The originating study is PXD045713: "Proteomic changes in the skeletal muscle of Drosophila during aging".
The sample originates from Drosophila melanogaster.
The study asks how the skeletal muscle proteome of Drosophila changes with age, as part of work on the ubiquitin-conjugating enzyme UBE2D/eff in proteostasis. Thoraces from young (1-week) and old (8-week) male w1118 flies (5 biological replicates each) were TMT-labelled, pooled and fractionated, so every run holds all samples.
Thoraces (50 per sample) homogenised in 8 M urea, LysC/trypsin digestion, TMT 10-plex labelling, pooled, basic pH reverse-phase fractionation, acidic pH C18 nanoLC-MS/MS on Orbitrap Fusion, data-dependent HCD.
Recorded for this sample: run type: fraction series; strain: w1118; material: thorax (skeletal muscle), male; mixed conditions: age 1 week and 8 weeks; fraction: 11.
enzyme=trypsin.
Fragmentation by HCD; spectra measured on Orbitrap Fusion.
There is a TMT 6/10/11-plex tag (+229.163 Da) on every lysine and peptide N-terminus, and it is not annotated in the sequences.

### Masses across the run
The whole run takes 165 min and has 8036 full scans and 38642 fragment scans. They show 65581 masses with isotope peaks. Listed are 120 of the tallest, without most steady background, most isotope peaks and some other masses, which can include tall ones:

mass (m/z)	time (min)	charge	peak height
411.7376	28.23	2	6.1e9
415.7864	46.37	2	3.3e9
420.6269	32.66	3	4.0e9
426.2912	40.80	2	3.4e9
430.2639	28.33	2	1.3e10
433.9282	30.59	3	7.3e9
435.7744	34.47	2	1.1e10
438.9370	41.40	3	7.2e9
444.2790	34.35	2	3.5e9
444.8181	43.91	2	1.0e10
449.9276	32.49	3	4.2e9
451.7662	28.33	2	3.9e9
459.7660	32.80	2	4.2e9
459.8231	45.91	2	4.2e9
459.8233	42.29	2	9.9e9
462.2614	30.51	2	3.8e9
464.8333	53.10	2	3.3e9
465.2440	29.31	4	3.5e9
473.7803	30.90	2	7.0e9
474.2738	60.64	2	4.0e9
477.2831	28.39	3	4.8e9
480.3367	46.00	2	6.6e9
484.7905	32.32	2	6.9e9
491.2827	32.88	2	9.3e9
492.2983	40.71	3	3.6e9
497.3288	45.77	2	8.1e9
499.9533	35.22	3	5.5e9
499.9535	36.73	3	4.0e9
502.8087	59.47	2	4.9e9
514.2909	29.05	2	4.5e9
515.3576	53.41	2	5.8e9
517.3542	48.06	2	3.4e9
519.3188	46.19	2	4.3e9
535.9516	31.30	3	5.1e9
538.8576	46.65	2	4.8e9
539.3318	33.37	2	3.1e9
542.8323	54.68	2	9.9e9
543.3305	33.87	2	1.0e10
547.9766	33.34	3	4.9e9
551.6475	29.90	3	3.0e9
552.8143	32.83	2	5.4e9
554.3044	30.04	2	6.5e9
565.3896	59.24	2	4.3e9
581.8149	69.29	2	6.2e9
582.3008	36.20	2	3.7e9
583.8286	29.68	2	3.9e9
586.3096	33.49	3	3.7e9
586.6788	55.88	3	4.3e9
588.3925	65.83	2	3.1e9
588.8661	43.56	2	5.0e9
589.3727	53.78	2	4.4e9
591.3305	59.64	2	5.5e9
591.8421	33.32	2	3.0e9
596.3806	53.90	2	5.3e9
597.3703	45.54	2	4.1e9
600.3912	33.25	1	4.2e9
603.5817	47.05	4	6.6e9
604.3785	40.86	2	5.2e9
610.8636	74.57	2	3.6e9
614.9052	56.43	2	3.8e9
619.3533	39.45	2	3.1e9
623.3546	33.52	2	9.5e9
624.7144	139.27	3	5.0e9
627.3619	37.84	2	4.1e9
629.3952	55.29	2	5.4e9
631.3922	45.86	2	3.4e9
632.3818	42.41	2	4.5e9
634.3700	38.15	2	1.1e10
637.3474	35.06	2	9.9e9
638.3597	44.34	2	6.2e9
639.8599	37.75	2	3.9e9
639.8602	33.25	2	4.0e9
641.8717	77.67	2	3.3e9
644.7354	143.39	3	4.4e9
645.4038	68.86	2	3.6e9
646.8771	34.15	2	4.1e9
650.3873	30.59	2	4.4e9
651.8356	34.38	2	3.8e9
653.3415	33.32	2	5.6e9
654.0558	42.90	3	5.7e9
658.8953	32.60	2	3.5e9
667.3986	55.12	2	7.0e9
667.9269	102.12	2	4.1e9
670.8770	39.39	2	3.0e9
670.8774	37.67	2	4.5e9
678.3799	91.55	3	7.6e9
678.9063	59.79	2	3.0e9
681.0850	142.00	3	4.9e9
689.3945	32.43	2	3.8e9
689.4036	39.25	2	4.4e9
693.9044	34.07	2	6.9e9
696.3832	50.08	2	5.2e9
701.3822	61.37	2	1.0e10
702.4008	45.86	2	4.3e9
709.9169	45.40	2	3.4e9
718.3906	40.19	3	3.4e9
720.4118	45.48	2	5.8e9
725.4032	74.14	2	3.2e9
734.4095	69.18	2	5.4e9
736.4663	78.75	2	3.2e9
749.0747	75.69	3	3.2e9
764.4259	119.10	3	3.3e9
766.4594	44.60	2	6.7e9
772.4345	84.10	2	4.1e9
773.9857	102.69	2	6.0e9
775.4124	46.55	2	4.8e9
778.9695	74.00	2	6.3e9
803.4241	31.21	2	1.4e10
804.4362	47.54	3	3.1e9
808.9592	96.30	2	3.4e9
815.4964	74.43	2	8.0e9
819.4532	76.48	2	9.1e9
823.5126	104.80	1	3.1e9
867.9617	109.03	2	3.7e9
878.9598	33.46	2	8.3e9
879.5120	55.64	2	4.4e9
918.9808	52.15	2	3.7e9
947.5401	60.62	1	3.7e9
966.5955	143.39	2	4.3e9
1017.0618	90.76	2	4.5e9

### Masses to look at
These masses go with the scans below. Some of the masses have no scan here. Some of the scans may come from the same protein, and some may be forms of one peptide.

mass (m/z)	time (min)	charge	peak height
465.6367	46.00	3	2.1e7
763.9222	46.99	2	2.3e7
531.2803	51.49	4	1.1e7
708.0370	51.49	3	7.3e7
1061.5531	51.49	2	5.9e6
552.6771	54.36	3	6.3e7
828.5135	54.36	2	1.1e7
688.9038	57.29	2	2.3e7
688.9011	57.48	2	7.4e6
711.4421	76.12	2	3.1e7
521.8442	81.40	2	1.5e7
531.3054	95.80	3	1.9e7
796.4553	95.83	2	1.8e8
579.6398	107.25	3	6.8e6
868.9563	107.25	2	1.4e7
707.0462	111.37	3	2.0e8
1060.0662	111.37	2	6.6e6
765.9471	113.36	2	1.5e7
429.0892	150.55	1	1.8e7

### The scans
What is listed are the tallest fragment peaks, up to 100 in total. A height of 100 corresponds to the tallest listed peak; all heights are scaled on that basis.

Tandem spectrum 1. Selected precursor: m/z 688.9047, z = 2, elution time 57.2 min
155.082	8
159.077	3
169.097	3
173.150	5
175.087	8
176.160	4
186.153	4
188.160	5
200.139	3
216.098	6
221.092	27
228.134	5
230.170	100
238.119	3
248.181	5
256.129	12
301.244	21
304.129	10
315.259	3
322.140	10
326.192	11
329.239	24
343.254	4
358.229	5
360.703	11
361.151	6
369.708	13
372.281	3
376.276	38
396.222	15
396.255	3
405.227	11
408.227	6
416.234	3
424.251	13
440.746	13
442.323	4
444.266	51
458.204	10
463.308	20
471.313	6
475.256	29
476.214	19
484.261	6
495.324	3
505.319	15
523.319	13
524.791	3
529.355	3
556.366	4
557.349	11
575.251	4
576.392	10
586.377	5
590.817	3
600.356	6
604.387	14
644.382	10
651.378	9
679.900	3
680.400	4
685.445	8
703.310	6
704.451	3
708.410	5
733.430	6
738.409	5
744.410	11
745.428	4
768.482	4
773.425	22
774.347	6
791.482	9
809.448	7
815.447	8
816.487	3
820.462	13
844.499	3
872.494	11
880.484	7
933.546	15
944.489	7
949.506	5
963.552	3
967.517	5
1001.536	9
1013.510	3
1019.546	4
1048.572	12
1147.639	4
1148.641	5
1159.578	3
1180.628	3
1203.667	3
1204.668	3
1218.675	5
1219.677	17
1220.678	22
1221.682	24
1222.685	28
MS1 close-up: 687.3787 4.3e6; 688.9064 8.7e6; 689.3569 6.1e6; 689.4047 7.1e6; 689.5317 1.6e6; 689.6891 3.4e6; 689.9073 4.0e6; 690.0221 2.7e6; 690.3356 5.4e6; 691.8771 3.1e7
Fragment annotation:
| m/z | ion |
|---|---|
| 230.170 | cleaved tag |
| 444.266 | b_2 |
| 376.276 | y_1 |
| 329.239 | b_1 |
| 773.425 | b_5 |
| 301.244 | a_1 |
| 505.319 | y_2 |
| 933.546 | y_6 |
| 604.387 | y_3 |
| 820.462 | y_5 |
| 1048.572 | y_7 |
| 557.349 | b_3 |
| 872.494 | b_6 |
| 644.382 | b_4 |
| 1001.536 | b_7 |
| 733.430 | y_4 |
| 586.377 | y_3-H2O |
| 680.400 | prec-H2O^2+ isotope |
| 745.428 | a_5 |
| 679.900 | prec-H2O^2+ |
| 529.355 | a_3 |
| 524.791 | y_7^2+ |
| 844.499 | a_6 |
Top hit: VDLSEVEK [secure, 99%]

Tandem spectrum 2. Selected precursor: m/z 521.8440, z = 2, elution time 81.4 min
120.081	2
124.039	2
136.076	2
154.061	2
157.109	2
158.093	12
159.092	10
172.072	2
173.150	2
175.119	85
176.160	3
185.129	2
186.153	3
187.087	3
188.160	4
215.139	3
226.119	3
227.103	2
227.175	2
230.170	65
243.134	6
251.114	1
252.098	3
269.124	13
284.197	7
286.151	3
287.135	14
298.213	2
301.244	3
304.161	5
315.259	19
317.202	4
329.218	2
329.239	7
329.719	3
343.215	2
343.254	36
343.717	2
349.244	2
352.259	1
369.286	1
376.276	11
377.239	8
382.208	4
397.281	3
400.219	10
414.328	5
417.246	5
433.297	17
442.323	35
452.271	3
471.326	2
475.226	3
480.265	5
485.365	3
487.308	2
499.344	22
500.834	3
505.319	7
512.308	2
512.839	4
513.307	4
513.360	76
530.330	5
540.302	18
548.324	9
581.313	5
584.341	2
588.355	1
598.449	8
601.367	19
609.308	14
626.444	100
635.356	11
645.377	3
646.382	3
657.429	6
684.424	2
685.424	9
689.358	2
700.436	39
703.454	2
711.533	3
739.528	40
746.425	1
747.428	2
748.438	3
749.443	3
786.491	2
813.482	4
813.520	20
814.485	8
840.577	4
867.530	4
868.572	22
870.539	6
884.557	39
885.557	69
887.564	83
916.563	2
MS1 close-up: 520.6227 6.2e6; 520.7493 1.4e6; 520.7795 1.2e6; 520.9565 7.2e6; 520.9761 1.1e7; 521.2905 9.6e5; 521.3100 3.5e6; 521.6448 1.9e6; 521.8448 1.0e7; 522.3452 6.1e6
Fragment annotation:
| m/z | ion |
|---|---|
| 626.444 | b_4 |
| 175.119 | y_1 |
| 513.360 | b_3 |
| 230.170 | cleaved tag |
| 739.528 | b_5 |
| 700.436 | y_6 |
| 343.254 | b_1 |
| 442.323 | b_2 |
| 868.572 | b_6 |
| 315.259 | a_1 |
| 601.367 | y_5 |
| 287.135 | y_2-NH3 |
| 158.093 | y_1-NH3 |
| 400.219 | y_3-NH3 |
| 598.449 | a_4 |
| 284.197 | internal-VAL |
| 243.134 | internal-LE |
| 530.330 | y_4 |
| 304.161 | y_2 |
| 414.328 | a_2 |
| 417.246 | y_3 |
| 512.839 | prec-H2O^2+ |
| 840.577 | a_6 |
| 513.307 | y_4-NH3 |
| 286.151 | y_2-H2O |
| 711.533 | a_5 |
| 485.365 | a_3 |
| 215.139 | internal-LE-CO |
| 397.281 | internal-VALL |
| 584.341 | y_5-NH3 |
| 298.213 | internal-ALL |
| 185.129 | internal-AL |
| 157.109 | y_1-H2O |
| 227.175 | internal-LL |
Top hit: LVALLER [secure, 99%]

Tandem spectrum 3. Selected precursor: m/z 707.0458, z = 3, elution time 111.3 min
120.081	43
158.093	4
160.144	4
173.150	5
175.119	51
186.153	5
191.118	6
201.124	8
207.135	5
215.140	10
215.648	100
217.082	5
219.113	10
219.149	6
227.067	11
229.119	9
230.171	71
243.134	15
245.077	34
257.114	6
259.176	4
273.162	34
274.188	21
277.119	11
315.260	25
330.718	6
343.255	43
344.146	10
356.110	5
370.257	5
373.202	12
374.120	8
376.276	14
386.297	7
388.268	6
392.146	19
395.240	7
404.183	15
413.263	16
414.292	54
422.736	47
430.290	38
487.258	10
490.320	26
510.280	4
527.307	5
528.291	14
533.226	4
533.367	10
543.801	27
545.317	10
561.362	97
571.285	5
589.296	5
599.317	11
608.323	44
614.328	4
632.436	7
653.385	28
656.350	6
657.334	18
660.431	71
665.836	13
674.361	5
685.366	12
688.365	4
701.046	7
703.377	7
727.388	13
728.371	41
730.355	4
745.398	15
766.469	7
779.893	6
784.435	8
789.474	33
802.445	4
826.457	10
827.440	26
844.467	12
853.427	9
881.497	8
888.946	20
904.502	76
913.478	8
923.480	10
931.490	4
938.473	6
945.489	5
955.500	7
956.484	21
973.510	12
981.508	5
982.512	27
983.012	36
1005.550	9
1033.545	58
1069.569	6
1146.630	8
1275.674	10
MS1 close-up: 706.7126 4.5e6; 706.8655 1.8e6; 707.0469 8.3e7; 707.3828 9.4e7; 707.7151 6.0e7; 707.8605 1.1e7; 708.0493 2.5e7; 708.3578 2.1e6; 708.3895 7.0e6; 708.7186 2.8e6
Fragment annotation:
| m/z | ion |
|---|---|
| 215.648 | y_3^2+ |
| 561.362 | b_3 |
| 904.502 | b_6 |
| 230.171 | cleaved tag |
| 660.431 | b_4 |
| 1033.545 | b_7 |
| 414.292 | b_2 |
| 175.119 | y_1 |
| 422.736 | y_7^2+ |
| 608.323 | y_10^2+ |
| 120.081 | imm F |
| 343.255 | b_1 |
| 728.371 | y_6-NH3 |
| 430.290 | y_3 |
| 273.162 | y_4^2+ |
| 245.077 | internal-ED |
| 789.474 | b_5 |
| 543.801 | y_9^2+ |
| 827.440 | y_7-NH3 |
| 315.260 | a_1 |
| 274.188 | y_2 |
| 956.484 | y_8-NH3 |
| 888.946 | y_15^2+ |
| 657.334 | y_5-NH3 |
| 413.263 | y_3-NH3 |
| 745.398 | y_6 |
| 243.134 | internal-EL |
| 528.291 | y_4-NH3 |
| 665.836 | y_11^2+ |
| 727.388 | y_6-H2O |
| 844.467 | y_7 |
| 973.510 | y_8 |
| 373.202 | y_6^2+ |
| 227.067 | internal-ED-H2O |
| 599.317 | y_10-H2O^2+ |
| 487.258 | y_8^2+ |
| 215.140 | internal-EL-CO |
| 344.146 | internal-VED |
| 1275.674 | b_9 |
| 533.367 | a_3 |
| 545.317 | y_4 |
| 923.480 | b_14^2+ |
| 219.113 | internal-AF |
| 826.457 | y_7-H2O |
| 853.427 | y_14^2+ |
| 1005.550 | a_7 |
| 229.119 | internal-VE |
| 1146.630 | b_8 |
| 201.124 | internal-VE-CO |
| 374.120 | internal-EDE |
| 955.500 | y_8-H2O |
| 632.436 | a_4 |
| 701.046 | prec-H2O^3+ |
| 386.297 | a_2 |
| 1069.569 | y_9-NH3 |
| 779.893 | y_13^2+ |
| 191.118 | internal-AF-CO |
| 656.350 | y_5-H2O |
| 674.361 | y_5 |
| 356.110 | internal-EDE-H2O |
| 527.307 | y_4-H2O |
| 207.135 | y_3-NH3^2+ |
| 217.082 | internal-ED-CO |
| 158.093 | y_1-NH3 |
| 730.355 | y_12^2+ |
Top hit: LAFVEDELEVAEDRVR [secure, 99%]

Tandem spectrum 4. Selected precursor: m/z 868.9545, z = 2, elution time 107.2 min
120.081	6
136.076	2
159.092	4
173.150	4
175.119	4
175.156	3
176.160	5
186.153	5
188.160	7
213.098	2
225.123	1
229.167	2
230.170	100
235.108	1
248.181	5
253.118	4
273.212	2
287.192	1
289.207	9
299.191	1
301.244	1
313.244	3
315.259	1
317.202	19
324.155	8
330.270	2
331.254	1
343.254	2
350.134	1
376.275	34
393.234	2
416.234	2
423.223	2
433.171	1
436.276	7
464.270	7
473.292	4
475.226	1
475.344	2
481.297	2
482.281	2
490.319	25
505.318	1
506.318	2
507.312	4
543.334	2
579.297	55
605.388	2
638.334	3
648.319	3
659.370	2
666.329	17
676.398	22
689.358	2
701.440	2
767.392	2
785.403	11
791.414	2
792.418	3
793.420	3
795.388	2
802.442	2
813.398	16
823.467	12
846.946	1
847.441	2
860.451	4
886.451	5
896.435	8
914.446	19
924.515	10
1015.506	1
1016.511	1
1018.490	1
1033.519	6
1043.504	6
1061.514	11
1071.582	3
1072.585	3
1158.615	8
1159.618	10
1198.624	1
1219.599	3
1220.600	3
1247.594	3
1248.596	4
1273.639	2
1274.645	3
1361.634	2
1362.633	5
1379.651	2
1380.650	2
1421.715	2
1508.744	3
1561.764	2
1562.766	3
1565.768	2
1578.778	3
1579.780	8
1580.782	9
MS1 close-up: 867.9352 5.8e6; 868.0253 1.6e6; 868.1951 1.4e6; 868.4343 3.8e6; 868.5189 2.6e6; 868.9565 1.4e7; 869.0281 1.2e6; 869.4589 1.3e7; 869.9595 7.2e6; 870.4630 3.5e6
Fragment annotation:
| m/z | ion |
|---|---|
| 230.170 | cleaved tag |
| 579.297 | b_3 |
| 376.275 | y_1 |
| 490.319 | y_2 |
| 676.398 | y_3 |
| 317.202 | b_1 |
| 914.446 | b_6 |
| 666.329 | b_4 |
| 813.398 | b_5 |
| 823.467 | y_4 |
| 1061.514 | b_7 |
| 785.403 | a_5 |
| 1159.618 | y_7 isotope |
| 924.515 | y_5 |
| 289.207 | a_1 |
| 896.435 | b_6-H2O |
| 1158.615 | y_7 |
| 464.270 | b_2 |
| 436.276 | a_2 |
| 1033.519 | a_7 |
| 120.081 | imm F |
| 1043.504 | b_7-H2O |
| 886.451 | a_6 |
| 159.092 | imm W |
| 1248.596 | b_8 isotope |
| 473.292 | y_2-NH3 |
| 1220.600 | a_8 isotope |
| 1072.585 | y_6 isotope |
| 638.334 | a_4 |
| 1071.582 | y_6 |
| 1219.599 | a_8 |
| 1247.594 | b_8 |
| 648.319 | b_4-H2O |
| 1274.645 | y_8 isotope |
| 795.388 | b_5-H2O |
| 1361.634 | b_9 |
| 1273.639 | y_8 |
| 659.370 | y_3-NH3 |
| 350.134 | internal-FDS |
| 235.108 | internal-SF |
Top hit: SFDSFTFWNK [secure, 99%]

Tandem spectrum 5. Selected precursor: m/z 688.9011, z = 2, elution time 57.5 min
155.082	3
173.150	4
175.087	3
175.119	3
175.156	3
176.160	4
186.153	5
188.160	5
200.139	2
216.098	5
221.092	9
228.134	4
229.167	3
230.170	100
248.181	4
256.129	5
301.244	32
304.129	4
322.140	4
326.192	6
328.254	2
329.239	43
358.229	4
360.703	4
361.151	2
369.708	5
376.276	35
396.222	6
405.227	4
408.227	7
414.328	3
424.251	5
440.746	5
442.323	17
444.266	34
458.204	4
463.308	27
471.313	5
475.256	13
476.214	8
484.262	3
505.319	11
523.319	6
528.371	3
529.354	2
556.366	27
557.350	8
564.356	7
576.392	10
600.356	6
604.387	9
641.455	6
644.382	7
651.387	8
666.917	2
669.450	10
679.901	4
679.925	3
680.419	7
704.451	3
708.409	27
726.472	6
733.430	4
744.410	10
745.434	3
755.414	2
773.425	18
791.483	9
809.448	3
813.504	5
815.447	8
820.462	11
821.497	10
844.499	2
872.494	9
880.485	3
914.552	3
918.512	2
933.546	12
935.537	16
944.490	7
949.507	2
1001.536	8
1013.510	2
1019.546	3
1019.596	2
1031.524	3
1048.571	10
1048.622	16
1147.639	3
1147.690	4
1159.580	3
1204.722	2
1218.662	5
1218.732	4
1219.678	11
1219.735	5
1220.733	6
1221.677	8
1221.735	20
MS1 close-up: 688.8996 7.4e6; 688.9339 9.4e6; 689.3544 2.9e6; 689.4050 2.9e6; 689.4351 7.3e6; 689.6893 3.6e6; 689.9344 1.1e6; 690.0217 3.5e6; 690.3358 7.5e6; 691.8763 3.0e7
The same precursor as scan 1 and at about the same time. Recurring here: that scan's b_7, y_1, y_2, y_3, y_4, y_5, y_6 and y_7.
Fragment annotation:
| m/z | ion |
|---|---|
| 230.170 | cleaved tag |
| 329.239 | b_1 |
| 376.276 | y_1 |
| 444.266 | b_2 |
| 301.244 | a_1 |
| 773.425 | b_5 |
| 933.546 | y_6 |
| 820.462 | y_5 |
| 505.319 | y_2 |
| 1048.571 | y_7 |
| 604.387 | y_3 |
| 872.494 | b_6 |
| 557.350 | b_3 |
| 1001.536 | b_7 |
| 644.382 | b_4 |
| 733.430 | y_4 |
| 679.901 | prec-H2O^2+ |
| 745.434 | a_5 |
| 844.499 | a_6 |
| 529.354 | a_3 |
| 755.414 | b_5-H2O |
Top hit: VDLSEVEK [probable, 90%]

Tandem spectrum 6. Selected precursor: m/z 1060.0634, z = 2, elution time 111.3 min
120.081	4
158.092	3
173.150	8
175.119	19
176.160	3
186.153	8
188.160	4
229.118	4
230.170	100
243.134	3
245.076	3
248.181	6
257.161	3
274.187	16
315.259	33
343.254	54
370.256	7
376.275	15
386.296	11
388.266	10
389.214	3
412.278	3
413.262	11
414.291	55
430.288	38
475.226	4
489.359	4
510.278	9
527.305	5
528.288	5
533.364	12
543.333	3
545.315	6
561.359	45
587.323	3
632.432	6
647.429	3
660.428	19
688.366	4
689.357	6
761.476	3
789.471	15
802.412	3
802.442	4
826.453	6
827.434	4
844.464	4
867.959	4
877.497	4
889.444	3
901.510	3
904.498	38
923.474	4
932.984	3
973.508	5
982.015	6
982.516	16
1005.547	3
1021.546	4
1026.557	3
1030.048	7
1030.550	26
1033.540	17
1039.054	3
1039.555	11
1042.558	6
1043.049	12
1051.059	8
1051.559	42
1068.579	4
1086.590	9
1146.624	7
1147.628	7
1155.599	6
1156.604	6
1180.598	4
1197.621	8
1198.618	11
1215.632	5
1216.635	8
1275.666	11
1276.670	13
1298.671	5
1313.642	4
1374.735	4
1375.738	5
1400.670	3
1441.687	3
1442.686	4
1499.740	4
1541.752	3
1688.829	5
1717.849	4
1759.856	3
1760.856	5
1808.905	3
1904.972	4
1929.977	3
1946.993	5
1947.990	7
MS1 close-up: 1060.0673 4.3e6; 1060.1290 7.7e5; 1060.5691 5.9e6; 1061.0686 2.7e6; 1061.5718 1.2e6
The same neutral mass as scan 3, at another charge and at about the same time. The peaks in common include scan 3's b_9, b_14^2+, y_1, y_2, y_3, y_4, y_7 and y_8.
Fragment annotation:
| m/z | ion |
|---|---|
| 230.170 | cleaved tag |
| 414.291 | b_2 |
| 343.254 | b_1 |
| 561.359 | b_3 |
| 1051.559 | prec-NH3^2+ |
| 904.498 | b_6 |
| 430.288 | y_3 |
| 315.259 | a_1 |
| 175.119 | y_1 |
| 660.428 | b_4 |
| 1033.540 | b_7 |
| 274.187 | y_2 |
| 789.471 | b_5 |
| 1276.670 | b_9 isotope |
| 533.364 | a_3 |
| 413.262 | y_3-NH3 |
| 1198.618 | y_10-H2O isotope |
| 1275.666 | b_9 |
| 386.296 | a_2 |
| 1086.590 | y_9 |
| 1197.621 | y_10-H2O |
| 1051.059 | prec-H2O^2+ |
| 1216.635 | y_10 isotope |
| 1147.628 | b_8 isotope |
| 1146.624 | b_8 |
| 632.432 | a_4 |
| 545.315 | y_4 |
| 826.453 | y_7-H2O |
| 973.508 | y_8 |
| 1215.632 | y_10 |
| 1375.738 | b_10 isotope |
| 528.288 | y_4-NH3 |
| 1760.856 | y_15-NH3 isotope |
| 527.305 | y_4-H2O |
| 1442.686 | y_12-NH3 |
| 1313.642 | y_11-NH3 |
| 1374.735 | b_10 |
| 923.474 | b_14^2+ |
| 229.118 | internal-VE |
| 120.081 | imm F |
| 1068.579 | y_9-H2O |
| 827.434 | y_7-NH3 |
| 844.464 | y_7 |
| 1541.752 | y_13-NH3 |
| 1759.856 | y_15-NH3 |
| 412.278 | y_3-H2O |
| 245.076 | internal-ED |
| 761.476 | a_5 |
| 243.134 | internal-EL |
| 1441.687 | y_12-H2O |
| 1005.547 | a_7 |
| 158.092 | y_1-NH3 |
| 257.161 | y_2-NH3 |
Top hit: LAFVEDELEVAEDRVR [secure, 99%]

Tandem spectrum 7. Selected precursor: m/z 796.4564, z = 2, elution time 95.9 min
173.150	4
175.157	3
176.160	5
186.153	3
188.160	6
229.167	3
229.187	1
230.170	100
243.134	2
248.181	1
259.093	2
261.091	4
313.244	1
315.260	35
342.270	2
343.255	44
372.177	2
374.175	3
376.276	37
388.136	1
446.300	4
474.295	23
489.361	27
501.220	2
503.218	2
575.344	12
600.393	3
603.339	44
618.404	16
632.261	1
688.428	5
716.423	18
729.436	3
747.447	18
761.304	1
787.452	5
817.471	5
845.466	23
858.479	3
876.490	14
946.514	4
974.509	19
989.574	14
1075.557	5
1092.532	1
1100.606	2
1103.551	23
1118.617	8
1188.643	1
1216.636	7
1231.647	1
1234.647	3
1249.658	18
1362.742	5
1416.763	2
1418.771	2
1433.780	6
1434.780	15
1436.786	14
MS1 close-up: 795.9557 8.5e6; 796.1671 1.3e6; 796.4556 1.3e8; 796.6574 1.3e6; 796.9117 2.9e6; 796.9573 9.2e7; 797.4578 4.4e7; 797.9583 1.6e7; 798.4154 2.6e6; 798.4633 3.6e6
Fragment annotation:
| m/z | ion |
|---|---|
| 230.170 | cleaved tag |
| 343.255 | b_1 |
| 603.339 | b_3 |
| 376.276 | y_1 |
| 315.260 | a_1 |
| 489.361 | y_2 |
| 1103.551 | b_7 |
| 845.466 | b_5 |
| 474.295 | b_2 |
| 974.509 | b_6 |
| 716.423 | b_4 |
| 1249.658 | y_8 |
| 747.447 | y_4 |
| 618.404 | y_3 |
| 989.574 | y_6 |
| 876.490 | y_5 |
| 575.344 | a_3 |
| 1118.617 | y_7 |
| 1216.636 | b_8 |
| 787.452 | prec-H2O^2+ |
| 1075.557 | a_7 |
| 688.428 | a_4 |
| 817.471 | a_5 |
| 946.514 | a_6 |
| 261.091 | internal-ME |
| 446.300 | a_2 |
| 729.436 | y_4-H2O |
| 858.479 | y_5-H2O |
| 374.175 | internal-MEL |
| 600.393 | y_3-H2O |
| 1100.606 | y_7-H2O |
| 372.177 | internal-ELE |
| 259.093 | internal-EE |
| 243.134 | internal-EL |
| 501.220 | internal-ELEE |
| 503.218 | internal-MELE |
| 388.136 | internal-EEE |
| 1188.643 | a_8 |
| 1231.647 | y_8-H2O |
Top hit: IMELEEELK [secure, 99%]

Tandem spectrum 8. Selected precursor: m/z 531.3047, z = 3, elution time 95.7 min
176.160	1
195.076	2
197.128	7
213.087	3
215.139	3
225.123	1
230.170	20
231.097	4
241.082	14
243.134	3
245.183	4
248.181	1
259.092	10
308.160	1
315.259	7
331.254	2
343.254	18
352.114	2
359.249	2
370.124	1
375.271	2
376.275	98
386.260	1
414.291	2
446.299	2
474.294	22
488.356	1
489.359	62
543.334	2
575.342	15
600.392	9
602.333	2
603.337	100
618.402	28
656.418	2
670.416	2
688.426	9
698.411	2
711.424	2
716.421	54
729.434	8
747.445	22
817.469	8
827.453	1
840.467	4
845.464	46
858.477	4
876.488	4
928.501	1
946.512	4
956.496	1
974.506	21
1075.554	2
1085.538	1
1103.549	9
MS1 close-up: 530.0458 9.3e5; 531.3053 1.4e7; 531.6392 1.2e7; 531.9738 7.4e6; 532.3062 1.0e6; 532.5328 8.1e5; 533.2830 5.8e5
The same neutral mass as scan 7, in a different charge state and at about the same time. Shared peaks include scan 7's b_5, b_6, b_7, y_1, y_2, y_3, y_4 and y_5.
Fragment annotation:
| m/z | ion |
|---|---|
| 603.337 | b_3 |
| 376.275 | y_1 |
| 489.359 | y_2 |
| 716.421 | b_4 |
| 845.464 | b_5 |
| 618.402 | y_3 |
| 474.294 | b_2 |
| 747.445 | y_4 |
| 974.506 | b_6 |
| 230.170 | cleaved tag |
| 343.254 | b_1 |
| 575.342 | a_3 |
| 241.082 | internal-EE-H2O |
| 259.092 | internal-EE |
| 600.392 | y_3-H2O |
| 1103.549 | b_7 |
| 688.426 | a_4 |
| 817.469 | a_5 |
| 729.434 | y_4-H2O |
| 315.259 | a_1 |
| 231.097 | internal-EE-CO |
| 946.512 | a_6 |
| 876.488 | y_5 |
| 858.477 | y_5-H2O |
| 245.183 | y_2^2+ |
| 243.134 | internal-EL |
| 215.139 | internal-EL-CO |
| 698.411 | b_4-H2O |
| 1075.554 | a_7 |
| 446.299 | a_2 |
| 359.249 | y_1-NH3 |
| 225.123 | internal-EL-H2O |
| 827.453 | b_5-H2O |
| 956.496 | b_6-H2O |
| 1085.538 | b_7-H2O |
Top hit: IMELEEELK [secure, 99%]

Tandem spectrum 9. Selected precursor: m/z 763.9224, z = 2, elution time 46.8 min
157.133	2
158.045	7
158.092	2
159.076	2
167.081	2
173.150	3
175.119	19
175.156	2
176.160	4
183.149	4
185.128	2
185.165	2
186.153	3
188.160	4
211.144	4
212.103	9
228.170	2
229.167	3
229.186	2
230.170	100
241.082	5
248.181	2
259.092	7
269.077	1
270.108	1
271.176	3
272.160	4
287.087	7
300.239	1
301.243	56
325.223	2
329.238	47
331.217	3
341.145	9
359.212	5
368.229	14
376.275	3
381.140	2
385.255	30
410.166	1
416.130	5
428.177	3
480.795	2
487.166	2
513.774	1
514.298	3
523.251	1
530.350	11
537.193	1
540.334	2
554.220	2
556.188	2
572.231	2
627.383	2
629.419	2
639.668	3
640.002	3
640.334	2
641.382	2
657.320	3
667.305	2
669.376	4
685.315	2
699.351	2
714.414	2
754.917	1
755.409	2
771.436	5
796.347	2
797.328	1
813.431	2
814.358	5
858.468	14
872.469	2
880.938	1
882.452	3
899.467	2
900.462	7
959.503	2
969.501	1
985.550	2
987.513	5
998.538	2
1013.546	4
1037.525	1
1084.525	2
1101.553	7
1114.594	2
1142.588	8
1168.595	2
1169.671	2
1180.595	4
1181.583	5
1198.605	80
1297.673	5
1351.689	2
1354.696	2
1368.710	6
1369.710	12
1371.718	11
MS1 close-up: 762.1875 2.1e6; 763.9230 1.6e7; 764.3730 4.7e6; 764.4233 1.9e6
Fragment annotation:
| m/z | ion |
|---|---|
| 230.170 | cleaved tag |
| 1198.605 | y_11 |
| 301.243 | a_1 |
| 329.238 | b_1 |
| 385.255 | y_3 |
| 175.119 | y_1 |
| 858.468 | y_8 |
| 368.229 | y_3-NH3 |
| 341.145 | internal-PNE |
| 212.103 | internal-PN |
| 1142.588 | b_9 |
| 900.462 | b_7 |
| 1101.553 | y_10 |
| 987.513 | y_9 |
| 771.436 | y_7 |
| 1181.583 | y_11-NH3 |
| 183.149 | internal-PL-CO |
| 669.376 | b_4 |
| 211.144 | internal-PL |
| 1180.595 | y_11-H2O |
| 1013.546 | b_8 |
| 428.177 | internal-PNES |
| 882.452 | b_7-H2O |
| 271.176 | y_2-NH3 |
| 514.298 | y_4 |
| 813.431 | b_6 |
| 627.383 | y_5 |
| 714.414 | y_6 |
| 158.092 | y_1-NH3 |
| 572.231 | internal-PNESGS |
| 540.334 | b_3 |
| 1114.594 | a_9 |
| 1084.525 | y_10-NH3 |
| 755.409 | prec-NH3^2+ |
| 872.469 | a_7 |
| 641.382 | a_4 |
| 985.550 | a_8 |
| 754.917 | prec-H2O^2+ |
| 969.501 | y_9-H2O |
Top hit: VPNESGSLEPLR [secure, 99%]
Probably co-isolated: EPGADSIVPGK (2+, m/z 764.44): y_1 376.275, y_3 530.350, y_4 629.419, b_5 699.351, b_7 899.467, b_8 998.538, y_10 1169.671

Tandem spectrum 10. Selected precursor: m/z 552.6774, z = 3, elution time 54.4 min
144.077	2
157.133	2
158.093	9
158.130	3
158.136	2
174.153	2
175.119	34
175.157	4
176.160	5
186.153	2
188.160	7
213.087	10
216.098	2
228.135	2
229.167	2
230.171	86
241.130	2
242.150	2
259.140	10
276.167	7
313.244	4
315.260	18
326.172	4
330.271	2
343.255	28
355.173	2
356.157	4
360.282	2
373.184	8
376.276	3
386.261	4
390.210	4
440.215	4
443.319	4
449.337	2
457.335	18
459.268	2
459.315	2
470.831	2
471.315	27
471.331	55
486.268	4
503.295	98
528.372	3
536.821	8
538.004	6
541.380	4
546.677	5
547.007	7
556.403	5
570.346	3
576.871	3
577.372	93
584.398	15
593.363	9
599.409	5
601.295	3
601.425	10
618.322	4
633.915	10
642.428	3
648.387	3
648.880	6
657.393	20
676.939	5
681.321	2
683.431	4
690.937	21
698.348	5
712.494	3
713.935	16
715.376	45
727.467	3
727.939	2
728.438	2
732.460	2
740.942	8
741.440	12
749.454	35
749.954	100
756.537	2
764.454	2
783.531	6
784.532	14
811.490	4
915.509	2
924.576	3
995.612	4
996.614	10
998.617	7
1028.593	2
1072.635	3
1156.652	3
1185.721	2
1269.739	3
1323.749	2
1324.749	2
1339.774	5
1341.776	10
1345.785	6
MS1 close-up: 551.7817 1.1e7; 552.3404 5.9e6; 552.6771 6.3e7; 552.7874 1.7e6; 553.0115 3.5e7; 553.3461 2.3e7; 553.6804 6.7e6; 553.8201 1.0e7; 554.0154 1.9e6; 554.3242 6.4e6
Fragment annotation:
| m/z | ion |
|---|---|
| 503.295 | y_4 |
| 577.372 | b_6^2+ |
| 230.171 | cleaved tag |
| 471.331 | b_4^2+ |
| 715.376 | y_6 |
| 175.119 | y_1 |
| 343.255 | b_1 |
| 471.315 | b_2 |
| 690.937 | b_8^2+ |
| 657.393 | y_9^2+ |
| 315.260 | a_1 |
| 584.398 | b_3 |
| 633.915 | b_7^2+ |
| 213.087 | internal-PD |
| 259.140 | y_2-NH3 |
| 593.363 | y_8^2+ |
| 158.093 | y_1-NH3 |
| 536.821 | y_7^2+ |
| 373.184 | y_3-NH3 |
| 547.007 | prec-NH3^3+ |
| 276.167 | y_2 |
| 648.880 | y_9-NH3^2+ |
| 698.348 | y_6-NH3 |
| 556.403 | a_3 |
| 599.409 | internal-QLK |
| 546.677 | prec-H2O^3+ |
| 440.215 | internal-PDLN |
| 618.322 | y_5 |
| 443.319 | a_2 |
| 390.210 | y_3 |
| 486.268 | y_4-NH3 |
| 683.431 | internal-LKPD |
| 326.172 | internal-PDL |
| 570.346 | internal-KPD |
| 1072.635 | y_7 |
| 601.295 | y_5-NH3 |
| 648.387 | y_9-H2O^2+ |
| 216.098 | internal-NT |
| 242.150 | internal-QL |
| 1185.721 | y_8 |
| 228.135 | internal-LN |
| 732.460 | b_9-H2O^2+ |
Top hit: LQLKPDLNTR [secure, 99%]

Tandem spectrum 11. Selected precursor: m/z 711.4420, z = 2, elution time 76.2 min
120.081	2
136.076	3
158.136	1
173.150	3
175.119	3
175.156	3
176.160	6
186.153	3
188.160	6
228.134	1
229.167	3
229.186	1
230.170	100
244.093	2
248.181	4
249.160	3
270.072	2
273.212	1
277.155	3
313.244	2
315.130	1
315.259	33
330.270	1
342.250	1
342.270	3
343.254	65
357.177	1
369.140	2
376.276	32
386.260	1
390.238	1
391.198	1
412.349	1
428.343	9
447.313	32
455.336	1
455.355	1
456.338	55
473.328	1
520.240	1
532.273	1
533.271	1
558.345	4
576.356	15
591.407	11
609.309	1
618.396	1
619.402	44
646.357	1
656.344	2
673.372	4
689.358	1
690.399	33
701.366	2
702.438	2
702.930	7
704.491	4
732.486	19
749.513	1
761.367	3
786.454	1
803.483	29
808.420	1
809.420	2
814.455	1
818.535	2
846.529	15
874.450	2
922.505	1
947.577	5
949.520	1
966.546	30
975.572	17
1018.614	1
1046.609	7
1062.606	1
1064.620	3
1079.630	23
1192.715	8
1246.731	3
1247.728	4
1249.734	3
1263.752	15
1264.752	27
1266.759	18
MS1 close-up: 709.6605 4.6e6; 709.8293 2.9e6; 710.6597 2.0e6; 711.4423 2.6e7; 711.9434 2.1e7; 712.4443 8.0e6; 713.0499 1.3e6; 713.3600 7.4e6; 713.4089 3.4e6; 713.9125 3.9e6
Fragment annotation:
| m/z | ion |
|---|---|
| 230.170 | cleaved tag |
| 343.254 | b_1 |
| 456.338 | b_2 |
| 619.402 | b_3 |
| 690.399 | y_4 |
| 315.259 | a_1 |
| 447.313 | y_2 |
| 376.276 | y_1 |
| 966.546 | y_6 |
| 803.483 | y_5 |
| 1079.630 | y_7 |
| 732.486 | b_4 |
| 975.572 | b_6 |
| 846.529 | b_5 |
| 576.356 | y_3 |
| 591.407 | a_3 |
| 428.343 | a_2 |
| 702.930 | prec-NH3^2+ |
| 1046.609 | b_7 |
| 947.577 | a_6 |
| 558.345 | y_3-H2O |
| 673.372 | y_4-NH3 |
| 704.491 | a_4 |
| 277.155 | internal-LY |
| 249.160 | internal-LY-CO |
| 136.076 | imm Y |
| 702.438 | prec-H2O^2+ |
| 818.535 | a_5 |
| 244.093 | internal-NE |
| 1062.606 | y_7-NH3 |
| 357.177 | internal-LNE |
| 949.520 | y_6-NH3 |
| 391.198 | internal-YLN |
| 315.130 | internal-NEA |
| 228.134 | internal-LN |
| 390.238 | internal-LYL |
| 1018.614 | a_7 |
| 520.240 | internal-YLNE |
| 786.454 | y_5-NH3 |
Top hit: LLYLNEAK [secure, 99%]

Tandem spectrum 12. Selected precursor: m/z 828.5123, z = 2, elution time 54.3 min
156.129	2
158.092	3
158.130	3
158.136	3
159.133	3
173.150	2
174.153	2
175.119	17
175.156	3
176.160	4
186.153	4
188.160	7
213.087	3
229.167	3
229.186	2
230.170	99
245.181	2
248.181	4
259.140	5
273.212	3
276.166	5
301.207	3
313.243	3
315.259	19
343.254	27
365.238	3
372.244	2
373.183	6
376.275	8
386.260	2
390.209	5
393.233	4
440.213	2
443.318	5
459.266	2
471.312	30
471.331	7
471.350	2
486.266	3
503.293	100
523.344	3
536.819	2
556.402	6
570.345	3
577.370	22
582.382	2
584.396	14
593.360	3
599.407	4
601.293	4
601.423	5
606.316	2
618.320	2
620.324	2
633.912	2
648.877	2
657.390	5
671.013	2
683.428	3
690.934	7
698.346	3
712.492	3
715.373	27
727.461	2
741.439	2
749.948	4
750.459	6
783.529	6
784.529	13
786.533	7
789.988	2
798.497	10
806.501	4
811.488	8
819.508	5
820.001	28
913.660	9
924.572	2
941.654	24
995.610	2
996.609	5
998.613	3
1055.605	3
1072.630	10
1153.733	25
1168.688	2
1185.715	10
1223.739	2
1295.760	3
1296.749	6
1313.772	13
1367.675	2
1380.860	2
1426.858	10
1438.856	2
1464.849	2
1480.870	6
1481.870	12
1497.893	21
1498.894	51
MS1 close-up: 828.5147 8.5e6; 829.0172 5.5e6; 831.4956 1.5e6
The same neutral mass as scan 10, in a different charge state and at about the same time. Recurring here: that scan's y_4, y_5, y_6, y_7, y_7^2+, y_8, y_8^2+ and y_9^2+.
Fragment annotation:
| m/z | ion |
|---|---|
| 503.293 | y_4 |
| 230.170 | cleaved tag |
| 471.312 | b_2 |
| 820.001 | prec-NH3^2+ |
| 343.254 | b_1 |
| 715.373 | y_6 |
| 1153.733 | b_6 |
| 941.654 | b_4 |
| 577.370 | b_6^2+ |
| 315.259 | a_1 |
| 175.119 | y_1 |
| 584.396 | b_3 |
| 1313.772 | y_9 |
| 1072.630 | y_7 |
| 1185.715 | y_8 |
| 913.660 | a_4 |
| 690.934 | b_8^2+ |
| 1296.749 | y_9-NH3 |
| 373.183 | y_3-NH3 |
| 556.402 | a_3 |
| 276.166 | y_2 |
| 657.390 | y_9^2+ |
| 443.318 | a_2 |
| 819.508 | prec-H2O^2+ |
| 390.209 | y_3 |
| 259.140 | y_2-NH3 |
| 601.293 | y_5-NH3 |
| 599.407 | internal-QLK |
| 698.346 | y_6-NH3 |
| 486.266 | y_4-NH3 |
| 570.345 | internal-KPD |
| 683.428 | internal-LKPD |
| 1055.605 | y_7-NH3 |
| 593.360 | y_8^2+ |
| 158.092 | y_1-NH3 |
| 1295.760 | y_9-H2O |
| 213.087 | internal-PD |
| 618.320 | y_5 |
| 1380.860 | b_8 |
| 471.350 | internal-LK |
| 648.877 | y_9-NH3^2+ |
| 440.213 | internal-PDLN |
| 1168.688 | y_8-NH3 |
| 633.912 | b_7^2+ |
| 536.819 | y_7^2+ |
Top hit: LQLKPDLNTR [secure, 99%]

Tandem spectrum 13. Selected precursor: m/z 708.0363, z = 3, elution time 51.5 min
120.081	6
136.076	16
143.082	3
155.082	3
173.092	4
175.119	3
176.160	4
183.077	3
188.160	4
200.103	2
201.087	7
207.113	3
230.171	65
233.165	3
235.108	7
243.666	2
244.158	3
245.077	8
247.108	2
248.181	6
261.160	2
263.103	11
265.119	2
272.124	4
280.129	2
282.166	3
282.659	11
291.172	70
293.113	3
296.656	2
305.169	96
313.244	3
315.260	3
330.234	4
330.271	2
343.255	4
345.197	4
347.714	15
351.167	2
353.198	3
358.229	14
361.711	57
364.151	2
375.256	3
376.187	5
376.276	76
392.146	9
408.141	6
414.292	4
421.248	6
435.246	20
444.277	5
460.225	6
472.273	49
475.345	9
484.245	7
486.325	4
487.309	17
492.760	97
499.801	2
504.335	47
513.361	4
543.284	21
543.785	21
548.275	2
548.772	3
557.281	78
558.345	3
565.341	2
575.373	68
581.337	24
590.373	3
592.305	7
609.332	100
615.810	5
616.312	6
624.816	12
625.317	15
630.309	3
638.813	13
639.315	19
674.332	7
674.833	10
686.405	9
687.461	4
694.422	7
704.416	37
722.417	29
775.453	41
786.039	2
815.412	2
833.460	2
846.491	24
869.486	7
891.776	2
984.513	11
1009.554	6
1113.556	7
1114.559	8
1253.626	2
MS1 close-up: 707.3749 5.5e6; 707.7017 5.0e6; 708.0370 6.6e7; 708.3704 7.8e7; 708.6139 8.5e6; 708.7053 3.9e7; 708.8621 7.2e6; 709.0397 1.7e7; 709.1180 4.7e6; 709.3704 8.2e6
Fragment annotation:
| m/z | ion |
|---|---|
| 609.332 | b_3 |
| 492.760 | b_6^2+ |
| 305.169 | b_3^2+ |
| 557.281 | b_7^2+ |
| 376.276 | y_1 |
| 575.373 | y_3 |
| 230.171 | cleaved tag |
| 361.711 | b_4^2+ |
| 472.273 | b_2 |
| 504.335 | y_2 |
| 775.453 | y_5 |
| 704.416 | y_4 |
| 722.417 | b_4 |
| 846.491 | y_6 |
| 581.337 | a_3 |
| 435.246 | b_5^2+ |
| 639.315 | b_8^2+ isotope |
| 487.309 | y_2-NH3 |
| 136.076 | imm Y |
| 358.229 | b_1 |
| 638.813 | b_8^2+ |
| 984.513 | b_6 |
| 263.103 | internal-FD |
| 674.833 | b_9^2+ isotope |
| 392.146 | internal-FDE |
| 686.405 | y_4-H2O |
| 245.077 | internal-DE |
| 1114.559 | b_7 isotope |
| 235.108 | internal-YA |
| 201.087 | internal-AE |
| 869.486 | b_5 |
| 484.245 | b_6-NH3^2+ |
| 1113.556 | b_7 |
| 674.332 | b_9^2+ |
| 592.305 | b_3-NH3 |
| 694.422 | a_4 |
| 408.141 | internal-DEY |
| 120.081 | imm F |
| 1009.554 | y_7 |
| 444.277 | a_2 |
| 376.187 | internal-LFD |
| 486.325 | y_2-H2O |
| 173.092 | internal-AE-CO |
| 272.124 | internal-AAE |
| 330.234 | a_1 |
| 233.165 | internal-LF-CO |
| 353.198 | b_4-NH3^2+ |
| 293.113 | internal-EY |
| 548.772 | b_7-NH3^2+ |
| 558.345 | y_3-NH3 |
| 244.158 | y_2-NH3^2+ |
| 207.113 | internal-YA-CO |
| 183.077 | internal-AE-H2O |
| 143.082 | internal-AA |
| 265.119 | internal-EY-CO |
| 261.160 | internal-LF |
| 548.275 | b_7-H2O^2+ |
| 200.103 | internal-AQ |
| 1253.626 | y_9 |
| 296.656 | b_3-NH3^2+ |
| 364.151 | internal-EYA |
Top hit: QNHLFDEYAAEAQK [secure, 99%]

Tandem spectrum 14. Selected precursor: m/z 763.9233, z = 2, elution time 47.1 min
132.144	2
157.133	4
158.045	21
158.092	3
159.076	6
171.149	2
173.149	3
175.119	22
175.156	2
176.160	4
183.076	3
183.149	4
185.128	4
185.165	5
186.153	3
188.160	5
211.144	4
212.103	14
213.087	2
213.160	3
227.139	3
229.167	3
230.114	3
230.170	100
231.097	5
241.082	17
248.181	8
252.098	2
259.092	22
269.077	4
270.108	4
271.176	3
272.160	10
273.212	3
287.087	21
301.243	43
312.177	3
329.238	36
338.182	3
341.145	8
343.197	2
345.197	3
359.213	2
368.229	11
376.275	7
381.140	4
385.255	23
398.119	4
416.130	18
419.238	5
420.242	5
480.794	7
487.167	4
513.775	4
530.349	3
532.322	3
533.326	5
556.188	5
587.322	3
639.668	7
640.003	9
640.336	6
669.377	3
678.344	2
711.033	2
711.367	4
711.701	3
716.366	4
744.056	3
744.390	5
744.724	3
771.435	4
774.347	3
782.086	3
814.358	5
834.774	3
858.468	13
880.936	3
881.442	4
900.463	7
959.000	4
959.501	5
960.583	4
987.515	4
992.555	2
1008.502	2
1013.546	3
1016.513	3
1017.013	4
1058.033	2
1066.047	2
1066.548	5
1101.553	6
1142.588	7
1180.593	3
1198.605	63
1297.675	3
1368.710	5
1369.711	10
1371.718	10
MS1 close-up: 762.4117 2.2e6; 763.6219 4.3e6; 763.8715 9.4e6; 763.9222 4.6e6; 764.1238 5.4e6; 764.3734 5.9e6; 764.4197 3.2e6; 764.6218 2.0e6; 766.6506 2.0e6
Same precursor as scan 9 and at about the same time. Recurring here: that scan's b_9, y_1, y_3, y_7, y_8, y_9, y_10 and y_11.
Fragment annotation:
| m/z | ion |
|---|---|
| 230.170 | cleaved tag |
| 1198.605 | y_11 |
| 301.243 | a_1 |
| 329.238 | b_1 |
| 385.255 | y_3 |
| 175.119 | y_1 |
| 858.468 | y_8 |
| 368.229 | y_3-NH3 |
| 341.145 | internal-PNE |
| 900.463 | b_7 |
| 1142.588 | b_9 |
| 1101.553 | y_10 |
| 771.435 | y_7 |
| 987.515 | y_9 |
| 1180.593 | y_11-H2O |
| 158.092 | y_1-NH3 |
| 669.377 | b_4 |
| 1013.546 | b_8 |
| 271.176 | y_2-NH3 |
Top hit: VPNESGSLEPLR [secure, 99%]

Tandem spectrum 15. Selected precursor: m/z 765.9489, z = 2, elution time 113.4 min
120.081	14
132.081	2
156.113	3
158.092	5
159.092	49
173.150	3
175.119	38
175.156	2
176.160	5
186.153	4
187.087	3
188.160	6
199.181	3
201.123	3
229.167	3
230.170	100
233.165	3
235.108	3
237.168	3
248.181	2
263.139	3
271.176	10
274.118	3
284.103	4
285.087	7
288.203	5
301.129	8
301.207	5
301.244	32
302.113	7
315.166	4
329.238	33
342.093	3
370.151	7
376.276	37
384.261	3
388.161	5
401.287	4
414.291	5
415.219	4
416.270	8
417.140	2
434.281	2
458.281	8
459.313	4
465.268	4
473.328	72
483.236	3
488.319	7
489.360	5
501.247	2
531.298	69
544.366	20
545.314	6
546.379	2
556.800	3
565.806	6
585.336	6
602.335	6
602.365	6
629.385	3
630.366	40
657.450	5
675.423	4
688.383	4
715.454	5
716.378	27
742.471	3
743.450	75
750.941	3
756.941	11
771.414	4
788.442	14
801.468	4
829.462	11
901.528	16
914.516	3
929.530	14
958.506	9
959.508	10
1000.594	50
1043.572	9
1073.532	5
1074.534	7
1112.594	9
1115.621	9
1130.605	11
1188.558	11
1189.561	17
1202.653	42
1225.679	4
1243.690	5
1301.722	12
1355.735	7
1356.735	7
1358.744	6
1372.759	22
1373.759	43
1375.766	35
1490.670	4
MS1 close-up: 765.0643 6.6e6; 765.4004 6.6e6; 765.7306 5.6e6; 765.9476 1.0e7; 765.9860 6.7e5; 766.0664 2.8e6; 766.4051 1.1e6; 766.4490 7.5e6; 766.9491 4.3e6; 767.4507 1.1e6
Fragment annotation:
| m/z | ion |
|---|---|
| 230.170 | cleaved tag |
| 743.450 | b_5 |
| 531.298 | b_3 |
| 1000.594 | y_8 |
| 159.092 | imm W |
| 1202.653 | y_10 |
| 630.366 | b_4 |
| 175.119 | y_1 |
| 329.238 | b_1 |
| 301.244 | a_1 |
| 901.528 | y_7 |
| 929.530 | b_6 |
| 788.442 | y_6 |
| 1130.605 | b_8 |
| 756.941 | prec-H2O^2+ |
| 271.176 | y_2-NH3 |
| 1043.572 | b_7 |
| 1115.621 | y_9 |
| 1112.594 | b_8-H2O |
| 301.129 | internal-WN |
| 416.270 | b_2 |
| 488.319 | y_4 |
| 370.151 | internal-WNS-H2O |
| 602.365 | y_5 |
| 585.336 | y_5-NH3 |
| 388.161 | internal-WNS |
| 715.454 | a_5 |
| 1243.690 | b_9 |
| 158.092 | y_1-NH3 |
| 288.203 | y_2 |
| 771.414 | y_6-NH3 |
| 401.287 | y_3 |
| 415.219 | internal-SDVI |
| 315.166 | internal-NSL |
| 1225.679 | b_9-H2O |
| 384.261 | y_3-NH3 |
| 201.123 | internal-SL |
| 501.247 | internal-IWNS |
Top hit: VSDVIWNSLIR [secure, 99%]

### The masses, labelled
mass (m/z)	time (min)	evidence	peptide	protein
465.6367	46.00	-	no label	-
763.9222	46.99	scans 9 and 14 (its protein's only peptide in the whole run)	VPNESGSLEPLR	Uncharacterized protein, isoform E (A0A0B4K709) (rests on one peptide)
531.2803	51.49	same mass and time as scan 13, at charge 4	QNHLFDEYAAEAQK	CysRS
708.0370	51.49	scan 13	QNHLFDEYAAEAQK	CysRS
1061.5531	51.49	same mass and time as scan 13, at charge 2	QNHLFDEYAAEAQK	CysRS
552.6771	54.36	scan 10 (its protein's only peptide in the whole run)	LQLKPDLNTR	TotM (rests on one peptide)
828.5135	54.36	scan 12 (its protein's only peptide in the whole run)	LQLKPDLNTR	TotM (rests on one peptide)
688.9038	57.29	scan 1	VDLSEVEK	e
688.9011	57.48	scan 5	VDLSEVEK	e
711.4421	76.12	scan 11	LLYLNEAK	CysRS
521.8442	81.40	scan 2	LVALLER	e
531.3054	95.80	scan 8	IMELEEELK	Tm2
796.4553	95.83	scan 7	IMELEEELK	Tm2
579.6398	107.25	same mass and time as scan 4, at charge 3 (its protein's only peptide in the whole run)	SFDSFTFWNK	Uncharacterized protein, isoform G (A0A0B4KFY8) (rests on one peptide)
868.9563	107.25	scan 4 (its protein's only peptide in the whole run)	SFDSFTFWNK	Uncharacterized protein, isoform G (A0A0B4KFY8) (rests on one peptide)
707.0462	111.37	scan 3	LAFVEDELEVAEDRVR	Tm2
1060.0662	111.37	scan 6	LAFVEDELEVAEDRVR	Tm2
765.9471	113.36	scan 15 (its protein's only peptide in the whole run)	VSDVIWNSLIR	Mnn1 (rests on one peptide)
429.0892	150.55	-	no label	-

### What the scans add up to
- Scans 1, 2 and 5: 2 peptides of Beta-alanyl-bioamine nonribosomal peptide synthetase ebony (e, Q9VDC6). These scans cover residues 267-273 and 461-468 of its 879 residues.
- Scans 3, 6, 7 and 8: 2 peptides of Tropomyosin-2 (Tm2, P09491). These scans cover residues 169-184 and 190-198 of its 284 residues.
- Scans 11 and 13: 2 peptides of Cysteine--tRNA ligase, cytoplasmic (CysRS, Q7KN90). These scans cover residues 99-112 and 176-183 of its 741 residues.